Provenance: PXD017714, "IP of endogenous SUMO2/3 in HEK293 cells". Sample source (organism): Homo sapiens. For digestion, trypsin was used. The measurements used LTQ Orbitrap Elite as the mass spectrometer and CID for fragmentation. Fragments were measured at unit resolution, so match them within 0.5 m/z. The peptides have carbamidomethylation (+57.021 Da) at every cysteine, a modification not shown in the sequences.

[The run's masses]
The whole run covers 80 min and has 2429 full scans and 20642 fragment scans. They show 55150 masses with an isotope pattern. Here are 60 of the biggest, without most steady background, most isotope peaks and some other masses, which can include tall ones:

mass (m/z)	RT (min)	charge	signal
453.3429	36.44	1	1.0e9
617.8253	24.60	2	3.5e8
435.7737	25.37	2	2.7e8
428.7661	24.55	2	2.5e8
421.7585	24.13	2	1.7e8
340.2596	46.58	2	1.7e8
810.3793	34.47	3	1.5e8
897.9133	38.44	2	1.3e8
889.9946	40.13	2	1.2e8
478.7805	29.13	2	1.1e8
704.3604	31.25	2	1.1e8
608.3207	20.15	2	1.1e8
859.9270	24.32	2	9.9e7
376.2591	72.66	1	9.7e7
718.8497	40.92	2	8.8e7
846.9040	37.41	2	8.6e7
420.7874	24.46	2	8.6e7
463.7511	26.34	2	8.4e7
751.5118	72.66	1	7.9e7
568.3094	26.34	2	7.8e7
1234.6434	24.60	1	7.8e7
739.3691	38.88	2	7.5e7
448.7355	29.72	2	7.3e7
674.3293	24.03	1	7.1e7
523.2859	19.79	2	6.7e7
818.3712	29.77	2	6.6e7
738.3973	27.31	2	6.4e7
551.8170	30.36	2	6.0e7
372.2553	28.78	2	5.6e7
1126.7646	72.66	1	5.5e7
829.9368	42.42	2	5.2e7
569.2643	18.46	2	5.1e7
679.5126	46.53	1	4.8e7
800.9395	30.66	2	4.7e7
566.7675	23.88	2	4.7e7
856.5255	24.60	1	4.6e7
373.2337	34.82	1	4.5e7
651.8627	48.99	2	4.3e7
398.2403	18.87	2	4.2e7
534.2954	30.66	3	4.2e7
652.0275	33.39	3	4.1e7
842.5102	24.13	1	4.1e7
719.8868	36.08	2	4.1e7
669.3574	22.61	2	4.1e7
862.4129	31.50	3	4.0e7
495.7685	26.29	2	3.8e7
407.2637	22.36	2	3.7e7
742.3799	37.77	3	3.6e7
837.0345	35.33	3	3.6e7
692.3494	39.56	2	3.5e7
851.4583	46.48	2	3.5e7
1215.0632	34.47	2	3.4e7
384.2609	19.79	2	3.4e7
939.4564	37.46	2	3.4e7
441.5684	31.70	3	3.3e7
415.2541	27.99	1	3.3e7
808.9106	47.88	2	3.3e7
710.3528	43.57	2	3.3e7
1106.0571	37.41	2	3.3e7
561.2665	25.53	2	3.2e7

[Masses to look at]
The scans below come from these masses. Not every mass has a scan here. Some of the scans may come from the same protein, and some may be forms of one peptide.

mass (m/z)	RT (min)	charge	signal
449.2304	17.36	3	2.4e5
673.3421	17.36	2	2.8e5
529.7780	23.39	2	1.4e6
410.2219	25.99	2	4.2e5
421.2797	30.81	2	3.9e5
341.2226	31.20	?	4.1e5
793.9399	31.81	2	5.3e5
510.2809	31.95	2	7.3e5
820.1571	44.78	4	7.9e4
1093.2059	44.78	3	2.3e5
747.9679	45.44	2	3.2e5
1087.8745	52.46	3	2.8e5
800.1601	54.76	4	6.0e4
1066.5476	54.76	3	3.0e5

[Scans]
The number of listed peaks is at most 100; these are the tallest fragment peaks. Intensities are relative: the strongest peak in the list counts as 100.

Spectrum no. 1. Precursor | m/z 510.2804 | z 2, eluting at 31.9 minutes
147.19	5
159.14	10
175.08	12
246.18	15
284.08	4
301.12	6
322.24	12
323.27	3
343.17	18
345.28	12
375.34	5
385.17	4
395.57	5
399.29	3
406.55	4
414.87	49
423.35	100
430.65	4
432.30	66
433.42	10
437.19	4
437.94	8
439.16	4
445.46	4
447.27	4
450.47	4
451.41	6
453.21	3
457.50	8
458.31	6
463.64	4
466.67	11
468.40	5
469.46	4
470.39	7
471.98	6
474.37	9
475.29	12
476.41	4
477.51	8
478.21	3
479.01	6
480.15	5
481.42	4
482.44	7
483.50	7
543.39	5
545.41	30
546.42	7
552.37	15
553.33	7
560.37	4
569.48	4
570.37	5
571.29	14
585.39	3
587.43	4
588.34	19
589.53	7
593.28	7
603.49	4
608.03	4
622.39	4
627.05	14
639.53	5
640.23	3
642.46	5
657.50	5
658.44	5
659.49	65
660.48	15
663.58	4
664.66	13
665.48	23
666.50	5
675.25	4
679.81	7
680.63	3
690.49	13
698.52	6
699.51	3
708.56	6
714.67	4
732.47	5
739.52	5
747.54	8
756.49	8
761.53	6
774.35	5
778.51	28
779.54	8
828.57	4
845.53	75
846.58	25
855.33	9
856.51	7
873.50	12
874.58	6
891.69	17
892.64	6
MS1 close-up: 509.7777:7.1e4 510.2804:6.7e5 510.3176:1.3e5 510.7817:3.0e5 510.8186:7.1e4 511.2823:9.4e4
Annotated peaks: 423.35 = y7++; 845.53 = y7+; 432.30 = y4+; 659.49 = y6+; 545.41 = y5+; 846.58 = y7+ iso1; 588.34 = b5+; 343.17 = b3-H2O+; 660.48 = y6+ iso1; 246.18 = y2+; 571.29 = b5-NH3+; 475.29 = b4+; 175.08 = b2+; 345.28 = y3+; 873.50 = b8+; 433.42 = y4+ iso1; 159.14 = W immonium; 756.49 = b7-H2O+; 546.42 = y5+ iso1; 589.53 = b5+ iso1; 874.58 = b8+ iso1; 570.37 = b5-H2O+; 774.35 = b7+; 642.46 = y6-NH3+; 476.41 = b4+ iso1; 675.25 = b6+
Plausible peptides:
* SSWNISVVK 99%
From: Uncharacterized protein C14orf93 (C14orf93, Q9H972)

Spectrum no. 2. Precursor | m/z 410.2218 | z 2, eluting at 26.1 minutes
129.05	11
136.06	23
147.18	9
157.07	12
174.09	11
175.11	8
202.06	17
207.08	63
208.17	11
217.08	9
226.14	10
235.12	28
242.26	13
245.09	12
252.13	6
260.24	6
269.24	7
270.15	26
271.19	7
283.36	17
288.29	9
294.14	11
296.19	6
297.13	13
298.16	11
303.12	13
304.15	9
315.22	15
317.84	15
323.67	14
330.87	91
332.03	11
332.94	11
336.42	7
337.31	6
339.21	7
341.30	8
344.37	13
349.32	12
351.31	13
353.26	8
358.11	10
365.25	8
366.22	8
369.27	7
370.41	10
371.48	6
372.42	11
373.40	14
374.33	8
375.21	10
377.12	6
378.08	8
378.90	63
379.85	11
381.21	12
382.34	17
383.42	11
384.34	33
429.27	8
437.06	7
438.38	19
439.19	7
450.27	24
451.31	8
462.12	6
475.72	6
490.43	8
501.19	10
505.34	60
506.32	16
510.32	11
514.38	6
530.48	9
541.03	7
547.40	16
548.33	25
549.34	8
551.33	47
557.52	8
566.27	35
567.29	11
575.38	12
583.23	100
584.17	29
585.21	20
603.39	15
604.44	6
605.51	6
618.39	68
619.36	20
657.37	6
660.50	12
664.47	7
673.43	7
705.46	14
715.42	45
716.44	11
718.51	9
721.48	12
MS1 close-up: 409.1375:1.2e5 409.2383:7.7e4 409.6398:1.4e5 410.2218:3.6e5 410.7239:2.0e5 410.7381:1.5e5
Annotated peaks: 618.39 = y5+; 505.34 = y4+; 619.36 = y5+ iso1; 202.06 = b2+; 506.32 = y4+ iso1; 315.22 = b3+; 705.46 = y6+; 297.13 = b3-H2O+; 294.14 = y2+; 174.09 = a2+; 147.18 = y1+; 429.27 = b4+; 673.43 = b6+
Plausible peptides:
* NSLNPFK 90%
From: Uncharacterized protein C14orf93 (C14orf93, Q9H972)

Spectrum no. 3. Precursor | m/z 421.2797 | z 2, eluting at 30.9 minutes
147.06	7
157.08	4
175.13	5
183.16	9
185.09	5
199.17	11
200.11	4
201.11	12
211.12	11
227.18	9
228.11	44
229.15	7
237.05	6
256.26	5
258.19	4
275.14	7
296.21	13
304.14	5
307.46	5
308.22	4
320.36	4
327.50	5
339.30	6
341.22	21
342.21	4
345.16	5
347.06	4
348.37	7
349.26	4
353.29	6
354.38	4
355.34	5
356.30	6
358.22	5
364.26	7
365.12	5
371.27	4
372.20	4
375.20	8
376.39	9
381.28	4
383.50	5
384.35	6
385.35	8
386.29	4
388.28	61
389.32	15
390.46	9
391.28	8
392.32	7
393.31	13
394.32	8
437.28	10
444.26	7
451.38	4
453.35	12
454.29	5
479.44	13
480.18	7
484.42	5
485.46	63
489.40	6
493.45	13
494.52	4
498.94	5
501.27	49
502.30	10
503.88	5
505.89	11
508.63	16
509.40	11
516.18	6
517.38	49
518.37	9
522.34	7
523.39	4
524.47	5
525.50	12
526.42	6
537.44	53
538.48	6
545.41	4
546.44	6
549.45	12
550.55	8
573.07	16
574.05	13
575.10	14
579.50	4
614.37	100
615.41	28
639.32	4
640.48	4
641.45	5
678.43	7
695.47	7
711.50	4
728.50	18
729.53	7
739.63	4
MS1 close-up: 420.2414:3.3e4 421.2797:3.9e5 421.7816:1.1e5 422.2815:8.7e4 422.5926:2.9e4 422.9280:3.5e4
Annotated peaks: 614.37 = y5+; 388.28 = y3+; 501.27 = y4+; 228.11 = b2+; 615.41 = y5+ iso1; 341.22 = b3+; 728.50 = y6+; 389.32 = y3+ iso1; 549.45 = b5-H2O+; 211.12 = b2-NH3+; 502.30 = y4+ iso1; 437.28 = b4-NH3+; 729.53 = y6+ iso1; 275.14 = y2+; 695.47 = b6+; 147.06 = y1+; 678.43 = b6-NH3+
Plausible peptides:
* LNLILQK 99%
From: Ski-like protein (SKIL, P12757) (or a close relative)

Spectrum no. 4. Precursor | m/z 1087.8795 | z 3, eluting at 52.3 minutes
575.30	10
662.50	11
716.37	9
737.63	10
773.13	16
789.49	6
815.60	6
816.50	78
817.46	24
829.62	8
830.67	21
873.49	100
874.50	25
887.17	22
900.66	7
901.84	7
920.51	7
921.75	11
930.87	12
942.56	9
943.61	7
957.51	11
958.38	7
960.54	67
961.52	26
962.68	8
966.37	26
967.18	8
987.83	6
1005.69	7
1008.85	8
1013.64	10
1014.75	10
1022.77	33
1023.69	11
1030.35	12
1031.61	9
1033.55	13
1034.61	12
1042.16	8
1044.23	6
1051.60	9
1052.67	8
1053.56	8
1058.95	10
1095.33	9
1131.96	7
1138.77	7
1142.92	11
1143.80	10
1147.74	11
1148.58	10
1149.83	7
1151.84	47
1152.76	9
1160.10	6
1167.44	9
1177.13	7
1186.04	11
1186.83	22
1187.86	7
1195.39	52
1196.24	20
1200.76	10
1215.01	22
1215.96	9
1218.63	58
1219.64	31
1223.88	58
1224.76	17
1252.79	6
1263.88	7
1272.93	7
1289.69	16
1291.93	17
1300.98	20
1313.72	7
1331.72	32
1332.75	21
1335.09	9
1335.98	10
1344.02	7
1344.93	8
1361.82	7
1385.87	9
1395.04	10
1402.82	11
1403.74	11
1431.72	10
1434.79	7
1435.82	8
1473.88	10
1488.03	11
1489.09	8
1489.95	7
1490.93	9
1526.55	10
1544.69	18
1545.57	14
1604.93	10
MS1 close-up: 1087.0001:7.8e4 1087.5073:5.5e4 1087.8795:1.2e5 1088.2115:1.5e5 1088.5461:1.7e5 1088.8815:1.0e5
Annotated peaks: 873.49 = y9+; 816.50 = y8+; 960.54 = y10+; 1218.63 = y12+; 1223.88 = b24++; 1195.39 = b23++; 1151.84 = b22++; 1022.77 = b20++; 1331.72 = y13+ or b12+; 1219.64 = y12+ iso1; 966.37 = b19++ or y20++; 961.52 = y10+ iso1; 874.50 = y9+ iso1; 817.46 = y8+ iso1; 887.17 = b17++; 1300.98 = b26++; 773.13 = b15++; 1033.55 = b9+; 1402.82 = y14+ or b13+; 1488.03 = b30++; 662.50 = y6+; 1013.64 = b20-H2O++; 737.63 = b14++; 575.30 = y5+; 1526.55 = y30++; 1395.04 = b28++; 1604.93 = y16+; 1473.88 = b14+; 942.56 = y10-H2O+; 829.62 = b16++; 943.61 = y10-H2O+ iso1
Plausible peptides:
* LPPPRPEDMLNAAAALDSALEESGPGSTGELR 99%
From: Uncharacterized protein C14orf93 (C14orf93, Q9H972)

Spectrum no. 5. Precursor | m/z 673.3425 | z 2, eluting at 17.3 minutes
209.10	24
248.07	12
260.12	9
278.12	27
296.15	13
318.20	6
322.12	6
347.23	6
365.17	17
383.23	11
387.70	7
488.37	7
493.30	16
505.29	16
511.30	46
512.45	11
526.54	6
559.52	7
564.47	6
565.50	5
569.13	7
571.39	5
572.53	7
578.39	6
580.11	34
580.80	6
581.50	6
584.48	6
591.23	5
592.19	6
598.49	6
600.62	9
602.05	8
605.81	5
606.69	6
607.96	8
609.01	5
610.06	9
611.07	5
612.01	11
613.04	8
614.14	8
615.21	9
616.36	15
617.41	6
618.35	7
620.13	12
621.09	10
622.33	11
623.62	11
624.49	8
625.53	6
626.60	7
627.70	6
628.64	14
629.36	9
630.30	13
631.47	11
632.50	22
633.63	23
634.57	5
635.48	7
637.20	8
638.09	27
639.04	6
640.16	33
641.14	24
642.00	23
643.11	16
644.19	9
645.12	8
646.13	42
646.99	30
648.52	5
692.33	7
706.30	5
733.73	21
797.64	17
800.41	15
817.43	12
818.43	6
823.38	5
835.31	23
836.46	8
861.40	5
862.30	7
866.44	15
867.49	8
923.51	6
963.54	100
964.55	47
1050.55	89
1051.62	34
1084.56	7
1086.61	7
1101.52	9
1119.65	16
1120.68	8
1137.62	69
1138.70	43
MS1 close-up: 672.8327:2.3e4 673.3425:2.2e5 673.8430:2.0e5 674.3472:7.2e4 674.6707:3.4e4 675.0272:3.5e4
Annotated peaks: 963.54 = y9+; 1050.55 = y10+; 1137.62 = y11+; 964.55 = y9+ iso1; 511.30 = y5+; 1138.70 = y11+ iso1; 1051.62 = y10+ iso1; 640.16 = y6+; 638.09 = y12++; 278.12 = b3-H2O+; 209.10 = b2+; 835.31 = b8+; 365.17 = b4-H2O+; 493.30 = y5-H2O+; 866.44 = y8+; 296.15 = b3+; 817.43 = b8-H2O+; 622.33 = y6-H2O+; 383.23 = b4+; 512.45 = y5+ iso1; 260.12 = y2+; 867.49 = y8+ iso1; 836.46 = b8+ iso1; 1086.61 = b11+; 818.43 = b8-H2O+ iso1; 706.30 = b7+
Plausible peptides:
* AHSSPPEEPGPLK 99%
From: Uncharacterized protein C14orf93 (C14orf93, Q9H972)

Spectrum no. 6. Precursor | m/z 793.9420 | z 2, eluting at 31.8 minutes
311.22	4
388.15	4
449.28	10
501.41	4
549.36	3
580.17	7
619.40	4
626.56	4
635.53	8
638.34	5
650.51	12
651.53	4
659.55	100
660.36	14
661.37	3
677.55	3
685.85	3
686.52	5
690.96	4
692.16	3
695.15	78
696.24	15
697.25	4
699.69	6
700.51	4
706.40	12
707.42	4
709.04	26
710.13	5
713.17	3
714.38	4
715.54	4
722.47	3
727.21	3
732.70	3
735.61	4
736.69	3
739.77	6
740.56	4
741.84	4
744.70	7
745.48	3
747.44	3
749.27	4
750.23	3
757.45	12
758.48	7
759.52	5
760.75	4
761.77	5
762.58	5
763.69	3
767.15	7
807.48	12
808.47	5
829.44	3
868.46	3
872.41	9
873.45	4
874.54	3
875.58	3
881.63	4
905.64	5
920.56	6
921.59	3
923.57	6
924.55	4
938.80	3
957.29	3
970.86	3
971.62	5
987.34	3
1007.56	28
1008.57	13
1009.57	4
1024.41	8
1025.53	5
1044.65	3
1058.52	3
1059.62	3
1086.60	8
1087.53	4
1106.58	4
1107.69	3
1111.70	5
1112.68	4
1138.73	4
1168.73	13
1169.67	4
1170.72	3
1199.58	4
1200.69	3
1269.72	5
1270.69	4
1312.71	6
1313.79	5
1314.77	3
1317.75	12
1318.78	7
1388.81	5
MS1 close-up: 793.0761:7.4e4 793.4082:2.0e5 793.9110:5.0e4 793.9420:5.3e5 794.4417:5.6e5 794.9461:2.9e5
Annotated peaks: 659.55 = y13++; 695.15 = y14++; 1007.56 = y10+; 1008.57 = y10+ iso1; 706.40 = y7+; 650.51 = b7-NH3+ or y13-H2O++; 1317.75 = y13+; 807.48 = y8+; 449.28 = y4+; 1318.78 = y13+ iso1; 920.56 = y9+; 808.47 = y8+ iso1; 1388.81 = y14+; 762.58 = b8-H2O+; 1106.58 = y11+; 707.42 = y7+ iso1; 619.40 = y6+; 881.63 = b9+; 1138.73 = b12+; 921.59 = y9+ iso1; 1107.69 = y11+ iso1
Plausible peptides:
* VVAPNVSLTSAVSQSK 99%
From: Ski-like protein (SKIL, P12757)

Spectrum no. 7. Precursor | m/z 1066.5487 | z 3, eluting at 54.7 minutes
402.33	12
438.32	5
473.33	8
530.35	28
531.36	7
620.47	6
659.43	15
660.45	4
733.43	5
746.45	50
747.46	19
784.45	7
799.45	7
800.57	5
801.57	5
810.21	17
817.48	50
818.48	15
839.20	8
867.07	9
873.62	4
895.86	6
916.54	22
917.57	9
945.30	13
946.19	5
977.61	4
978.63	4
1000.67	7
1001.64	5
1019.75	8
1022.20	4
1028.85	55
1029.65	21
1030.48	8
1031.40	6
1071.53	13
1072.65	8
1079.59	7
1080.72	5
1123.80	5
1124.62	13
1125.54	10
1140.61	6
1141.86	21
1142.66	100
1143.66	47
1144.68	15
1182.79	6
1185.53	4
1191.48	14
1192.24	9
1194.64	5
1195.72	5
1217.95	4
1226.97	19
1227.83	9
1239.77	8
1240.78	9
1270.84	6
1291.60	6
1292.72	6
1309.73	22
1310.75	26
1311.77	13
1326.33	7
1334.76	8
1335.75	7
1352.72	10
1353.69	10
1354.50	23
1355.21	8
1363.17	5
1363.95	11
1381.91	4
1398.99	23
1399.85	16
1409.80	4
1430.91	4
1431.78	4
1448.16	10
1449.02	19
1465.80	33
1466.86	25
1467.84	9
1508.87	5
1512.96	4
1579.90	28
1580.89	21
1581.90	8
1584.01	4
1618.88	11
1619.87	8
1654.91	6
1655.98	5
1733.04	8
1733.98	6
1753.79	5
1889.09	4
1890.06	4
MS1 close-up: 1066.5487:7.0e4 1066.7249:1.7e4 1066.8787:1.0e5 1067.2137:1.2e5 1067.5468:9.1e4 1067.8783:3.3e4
Annotated peaks: 1142.66 = b12+; 1028.85 = y19++; 817.48 = y8+; 746.45 = y7+; 1143.66 = b12+ iso1; 1465.80 = b15+ or y28++; 530.35 = y5+; 1579.90 = b16+; 1398.99 = b28++; 1354.50 = b27-H2O++; 1309.73 = y12+; 916.54 = y9+; 1141.86 = b22++; 1580.89 = b16+ iso1; 1226.97 = b24++; 747.46 = y7+ iso1; 810.21 = y15++; 659.43 = y6+; 818.48 = y8+ iso1; 1191.48 = b23++; 1124.62 = b12-H2O+; 945.30 = b19++; 1071.53 = b11+; 402.33 = y3+; 1618.88 = y15+; 1352.72 = b14+; 1125.54 = b12-H2O+ iso1; 1353.69 = b14+ iso1; 1448.16 = b29++; 867.07 = y16++; 917.57 = y9+ iso1; 1019.75 = y19-H2O++; 1239.77 = b13+; 473.33 = y4+; 1619.87 = y15+ iso1; 1733.04 = y16+; 1072.65 = b11+ iso1; 839.20 = b17++; 784.45 = b8+; 799.45 = y8-H2O+; 1079.59 = y10+; 1000.67 = b10+; 531.36 = y5+ iso1; 1733.98 = y16+ iso1; 1291.60 = y12-H2O+; 1001.64 = b10+ iso1; 1194.64 = y11+; 1080.72 = y10+ iso1; 733.43 = b15++; 1195.72 = y11+ iso1; 1363.17 = b27++; 1889.09 = b19+; 1890.06 = b19+ iso1; 660.45 = y6+ iso1
Plausible peptides:
* LPGCTLAASEAAPLLNPLVDDYVASEGAVQR 99%
From: Uncharacterized protein C14orf93 (C14orf93, Q9H972)

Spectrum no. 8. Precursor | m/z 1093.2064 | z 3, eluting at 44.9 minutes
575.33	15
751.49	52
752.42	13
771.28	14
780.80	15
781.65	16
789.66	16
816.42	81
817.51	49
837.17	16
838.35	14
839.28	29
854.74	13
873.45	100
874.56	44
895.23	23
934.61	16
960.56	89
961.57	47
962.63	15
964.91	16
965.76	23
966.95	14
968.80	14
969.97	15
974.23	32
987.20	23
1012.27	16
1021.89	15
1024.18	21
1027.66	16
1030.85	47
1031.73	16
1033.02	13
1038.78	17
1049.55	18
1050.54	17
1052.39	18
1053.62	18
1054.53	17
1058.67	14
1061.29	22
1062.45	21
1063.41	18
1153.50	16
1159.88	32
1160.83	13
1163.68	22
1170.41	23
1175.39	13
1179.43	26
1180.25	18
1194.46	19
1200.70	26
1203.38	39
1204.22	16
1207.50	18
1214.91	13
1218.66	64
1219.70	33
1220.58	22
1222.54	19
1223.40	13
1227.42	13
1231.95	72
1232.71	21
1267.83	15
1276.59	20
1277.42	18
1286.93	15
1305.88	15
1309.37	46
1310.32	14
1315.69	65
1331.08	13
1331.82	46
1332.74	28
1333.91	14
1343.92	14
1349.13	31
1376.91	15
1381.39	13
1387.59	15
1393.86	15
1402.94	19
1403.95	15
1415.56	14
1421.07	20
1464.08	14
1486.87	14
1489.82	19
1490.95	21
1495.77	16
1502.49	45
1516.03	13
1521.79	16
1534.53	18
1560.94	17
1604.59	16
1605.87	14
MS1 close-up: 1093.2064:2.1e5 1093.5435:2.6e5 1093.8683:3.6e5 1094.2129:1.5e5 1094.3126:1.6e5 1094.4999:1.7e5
Relative to scan 4, this peptide measures about 15.98 Da heavier. Shared peaks include that scan's y5+, y8+, y9+, y10+ and y12+. Moved by the same mass, divided by the ion's charge: scan 4's b9+ to 1049.55, b20++ to 1030.85, b22++ to 1159.88, b23++ to 1203.38, b24++ to 1231.95.
Annotated peaks: 873.45 = y9+; 960.56 = y10+; 816.42 = y8+; 1231.95 = b24++; 1218.66 = y12+; 817.51 = y8+ iso1; 961.57 = y10+ iso1; 1030.85 = b20++; 1331.82 = y13+; 874.56 = y9+ iso1; 1203.38 = b23++; 1219.70 = y12+ iso1; 1159.88 = b22++; 974.23 = b19++; 1332.74 = y13+ iso1; 895.23 = y18++ or b17++; 1276.59 = b11+; 1402.94 = b28++ or y14+; 1489.82 = y15+ or b14+; 1049.55 = b9+; 1534.53 = y30++; 1277.42 = b11+ iso1; 1560.94 = b15+; 1495.77 = b30++; 575.33 = y5+; 1058.67 = y22++
Plausible peptides:
* LPPPRPEDM(+15.99)LNAAAALDSALEESGPGSTGELR 99%
From: Uncharacterized protein C14orf93 (C14orf93, Q9H972)

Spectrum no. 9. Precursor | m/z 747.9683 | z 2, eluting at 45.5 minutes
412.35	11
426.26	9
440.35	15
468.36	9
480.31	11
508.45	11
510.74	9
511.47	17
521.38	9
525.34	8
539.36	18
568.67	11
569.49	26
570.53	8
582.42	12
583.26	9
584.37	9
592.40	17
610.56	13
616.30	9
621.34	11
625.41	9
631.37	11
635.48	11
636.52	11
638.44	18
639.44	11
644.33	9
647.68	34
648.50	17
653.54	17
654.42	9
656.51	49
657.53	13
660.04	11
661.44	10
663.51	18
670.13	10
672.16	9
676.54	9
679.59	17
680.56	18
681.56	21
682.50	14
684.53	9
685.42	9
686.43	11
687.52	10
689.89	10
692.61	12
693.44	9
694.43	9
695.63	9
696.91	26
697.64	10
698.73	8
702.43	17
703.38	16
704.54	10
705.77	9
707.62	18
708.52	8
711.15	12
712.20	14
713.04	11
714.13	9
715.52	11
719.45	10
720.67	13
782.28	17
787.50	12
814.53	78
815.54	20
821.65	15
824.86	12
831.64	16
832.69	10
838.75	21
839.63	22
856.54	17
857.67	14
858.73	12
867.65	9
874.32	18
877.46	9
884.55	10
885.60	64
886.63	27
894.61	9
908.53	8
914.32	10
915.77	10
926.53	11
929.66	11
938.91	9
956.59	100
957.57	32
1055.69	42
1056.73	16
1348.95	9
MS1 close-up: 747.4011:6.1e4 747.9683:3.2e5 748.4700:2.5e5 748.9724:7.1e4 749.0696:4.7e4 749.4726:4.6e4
Annotated peaks: 956.59 = y10+; 814.53 = y8+; 885.60 = y9+; 656.51 = y6+; 1055.69 = y11+; 957.57 = y10+ iso1; 886.63 = y9+ iso1; 569.49 = y5+; 839.63 = b10+; 681.56 = b8+; 815.54 = y8+ iso1; 539.36 = b6+; 638.44 = y6-H2O+; 663.51 = b8-H2O+; 592.40 = b7-H2O+; 1056.73 = y11+ iso1; 440.35 = b5+; 610.56 = b7+; 657.53 = y6+ iso1; 582.42 = a7+; 926.53 = b11+; 412.35 = a5+; 670.13 = y14++; 1348.95 = b15+; 521.38 = b6-H2O+; 570.53 = y5+ iso1; 908.53 = b11-H2O+
Plausible peptides:
* VGIGLVAAASSPLLVK 99%
From: Ski-like protein (SKIL, P12757)

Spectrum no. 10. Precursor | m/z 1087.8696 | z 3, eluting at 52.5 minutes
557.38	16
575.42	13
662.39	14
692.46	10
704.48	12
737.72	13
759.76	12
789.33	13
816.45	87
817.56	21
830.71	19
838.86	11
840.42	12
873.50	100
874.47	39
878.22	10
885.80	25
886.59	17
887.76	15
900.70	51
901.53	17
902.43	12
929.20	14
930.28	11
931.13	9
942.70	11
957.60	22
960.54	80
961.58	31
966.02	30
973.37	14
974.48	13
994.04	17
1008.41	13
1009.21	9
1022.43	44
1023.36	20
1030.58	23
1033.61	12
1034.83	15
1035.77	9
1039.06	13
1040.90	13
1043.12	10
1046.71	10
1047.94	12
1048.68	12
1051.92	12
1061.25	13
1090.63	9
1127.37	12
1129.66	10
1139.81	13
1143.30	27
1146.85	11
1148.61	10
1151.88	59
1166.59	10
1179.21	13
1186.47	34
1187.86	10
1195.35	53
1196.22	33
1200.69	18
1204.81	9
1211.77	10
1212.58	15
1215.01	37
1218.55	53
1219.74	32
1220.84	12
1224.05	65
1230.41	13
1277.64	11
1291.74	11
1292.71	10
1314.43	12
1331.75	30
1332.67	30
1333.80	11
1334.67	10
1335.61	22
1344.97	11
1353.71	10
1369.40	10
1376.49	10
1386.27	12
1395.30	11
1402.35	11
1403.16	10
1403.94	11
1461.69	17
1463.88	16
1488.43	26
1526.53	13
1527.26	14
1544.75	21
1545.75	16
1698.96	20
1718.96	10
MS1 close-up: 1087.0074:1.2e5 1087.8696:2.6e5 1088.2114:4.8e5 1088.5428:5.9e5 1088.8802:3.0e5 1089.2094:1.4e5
The same precursor as scan 4 and at about the same time. The peaks in common include that scan's b24++, y5+, y6+, y8+, y9+, y10+, y12+ and y30++.
Annotated peaks: 873.50 = y9+; 816.45 = y8+; 960.54 = y10+; 1224.05 = b24++; 1151.88 = b22++; 1195.35 = b23++; 1218.55 = y12+; 1022.43 = b20++; 874.47 = y9+ iso1; 1219.74 = y12+ iso1; 961.58 = y10+ iso1; 1331.75 = b12+ or y13+; 966.02 = y20++ or b19++; 817.56 = y8+ iso1; 557.38 = y5-H2O+; 662.39 = y6+; 1526.53 = y30++; 575.42 = y5+; 1033.61 = b9+; 1129.66 = b10-NH3+
Plausible peptides:
* LPPPRPEDMLNAAAALDSALEESGPGSTGELR 99%
From: Uncharacterized protein C14orf93 (C14orf93, Q9H972)

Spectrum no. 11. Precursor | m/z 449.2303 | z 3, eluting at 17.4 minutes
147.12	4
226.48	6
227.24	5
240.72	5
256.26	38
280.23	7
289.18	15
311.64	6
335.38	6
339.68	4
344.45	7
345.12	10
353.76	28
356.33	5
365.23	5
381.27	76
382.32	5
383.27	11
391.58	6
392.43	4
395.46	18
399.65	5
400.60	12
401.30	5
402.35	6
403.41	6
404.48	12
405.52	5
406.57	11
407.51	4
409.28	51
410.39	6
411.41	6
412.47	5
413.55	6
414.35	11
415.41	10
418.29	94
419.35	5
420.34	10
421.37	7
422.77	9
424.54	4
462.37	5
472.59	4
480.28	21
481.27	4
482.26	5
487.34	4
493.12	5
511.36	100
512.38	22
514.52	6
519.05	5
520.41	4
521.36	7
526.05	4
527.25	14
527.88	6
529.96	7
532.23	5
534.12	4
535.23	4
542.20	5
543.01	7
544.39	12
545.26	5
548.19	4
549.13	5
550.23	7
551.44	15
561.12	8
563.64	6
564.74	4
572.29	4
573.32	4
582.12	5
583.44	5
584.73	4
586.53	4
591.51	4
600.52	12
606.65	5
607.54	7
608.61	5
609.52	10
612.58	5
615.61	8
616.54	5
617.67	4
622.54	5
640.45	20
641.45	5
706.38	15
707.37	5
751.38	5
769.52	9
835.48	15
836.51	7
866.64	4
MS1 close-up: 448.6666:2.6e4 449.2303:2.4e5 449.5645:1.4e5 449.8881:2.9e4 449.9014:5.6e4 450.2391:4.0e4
Same neutral mass as scan 5, at another charge and at about the same time. Recurring here: scan 5's b4+, b7+, b8+, y5+ and y6+.
Annotated peaks: 511.36 = y5+; 418.29 = b8++; 409.28 = b8-H2O++; 256.26 = y5++; 353.76 = b7++; 512.38 = y5+ iso1; 480.28 = b5+; 640.45 = y6+; 835.48 = b8+; 289.18 = b6++; 706.38 = b7+; 600.52 = b12++; 414.35 = y4+; 383.27 = b4+; 769.52 = y7+; 836.51 = b8+ iso1; 641.45 = y6+ iso1; 365.23 = b4-H2O+; 707.37 = b7+ iso1; 147.12 = y1+; 481.27 = b5+ iso1
Plausible peptides:
* AHSSPPEEPGPLK 99%
From: Uncharacterized protein C14orf93 (C14orf93, Q9H972)

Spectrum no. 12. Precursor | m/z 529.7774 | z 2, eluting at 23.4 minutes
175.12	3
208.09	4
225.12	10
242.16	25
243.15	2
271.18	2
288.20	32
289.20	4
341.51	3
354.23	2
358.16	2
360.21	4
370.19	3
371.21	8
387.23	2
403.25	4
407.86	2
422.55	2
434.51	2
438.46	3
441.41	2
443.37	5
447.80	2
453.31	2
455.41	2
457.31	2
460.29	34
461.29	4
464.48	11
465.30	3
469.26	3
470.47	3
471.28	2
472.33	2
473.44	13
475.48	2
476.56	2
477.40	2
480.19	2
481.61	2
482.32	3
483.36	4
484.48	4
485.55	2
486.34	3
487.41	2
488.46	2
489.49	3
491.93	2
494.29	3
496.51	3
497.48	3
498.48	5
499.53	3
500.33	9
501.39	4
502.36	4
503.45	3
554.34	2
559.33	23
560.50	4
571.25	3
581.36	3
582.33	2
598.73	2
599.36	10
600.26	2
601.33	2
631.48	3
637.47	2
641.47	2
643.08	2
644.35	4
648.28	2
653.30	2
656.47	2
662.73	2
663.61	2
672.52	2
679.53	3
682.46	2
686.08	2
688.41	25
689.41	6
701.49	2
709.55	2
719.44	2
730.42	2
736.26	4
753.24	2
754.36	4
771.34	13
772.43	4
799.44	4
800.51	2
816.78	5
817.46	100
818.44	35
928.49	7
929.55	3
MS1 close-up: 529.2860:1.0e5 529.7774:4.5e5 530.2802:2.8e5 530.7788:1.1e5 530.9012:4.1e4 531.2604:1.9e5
Annotated peaks: 817.46 = y7+; 818.44 = y7+ iso1; 460.29 = y4+; 288.20 = y2+; 242.16 = b2+; 688.41 = y6+; 559.33 = y5+; 771.34 = b7+; 473.44 = y8++; 464.48 = y8-H2O++; 225.12 = b2-NH3+; 599.36 = b5+; 500.33 = b4+; 371.21 = b3+; 928.49 = y8-NH3+; 689.41 = y6+ iso1; 799.44 = y7-H2O+; 754.36 = b7-NH3+; 403.25 = y3+; 772.43 = b7+ iso1; 560.50 = y5+ iso1; 461.29 = y4+ iso1; 501.39 = b4+ iso1; 482.32 = b4-H2O+; 175.12 = y1+; 581.36 = b5-H2O+; 929.55 = y8-NH3+ iso1; 600.26 = b5+ iso1; 800.51 = y7-H2O+ iso1; 354.23 = b3-NH3+
Plausible peptides:
* LQEEVGDLR 99%
From: Uncharacterized protein C14orf93 (C14orf93, Q9H972)

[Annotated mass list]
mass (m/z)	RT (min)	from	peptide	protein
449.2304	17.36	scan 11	AHSSPPEEPGPLK	C14orf93
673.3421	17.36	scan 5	AHSSPPEEPGPLK	C14orf93
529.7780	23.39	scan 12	LQEEVGDLR	C14orf93
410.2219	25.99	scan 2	NSLNPFK	C14orf93
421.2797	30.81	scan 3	LNLILQK	SKIL (or a close relative)
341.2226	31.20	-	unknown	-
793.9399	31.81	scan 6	VVAPNVSLTSAVSQSK	SKIL
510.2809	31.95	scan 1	SSWNISVVK	C14orf93
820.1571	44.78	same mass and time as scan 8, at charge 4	LPPPRPEDM(+15.99)LNAAAALDSALEESGPGSTGELR	C14orf93
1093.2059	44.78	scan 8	LPPPRPEDM(+15.99)LNAAAALDSALEESGPGSTGELR	C14orf93
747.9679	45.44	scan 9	VGIGLVAAASSPLLVK	SKIL
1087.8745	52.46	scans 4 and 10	LPPPRPEDMLNAAAALDSALEESGPGSTGELR	C14orf93
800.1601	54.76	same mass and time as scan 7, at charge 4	LPGCTLAASEAAPLLNPLVDDYVASEGAVQR	C14orf93
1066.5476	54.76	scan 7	LPGCTLAASEAAPLLNPLVDDYVASEGAVQR	C14orf93

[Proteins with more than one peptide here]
- Scans 1, 2, 4, 5, 7, 8, 10, 11 and 12: 6 peptides of Uncharacterized protein C14orf93 (C14orf93, Q9H972). These scans cover residues 93-101, 116-128, 183-213, 246-277, 330-338 and 377-383 of its 538 residues.
- Scans 3, 6 and 9: 3 peptides of Ski-like protein (SKIL, P12757). These scans cover residues 408-423, 504-519 and 545-551 of its 684 residues. 1 of the peptides could also come from a close relative.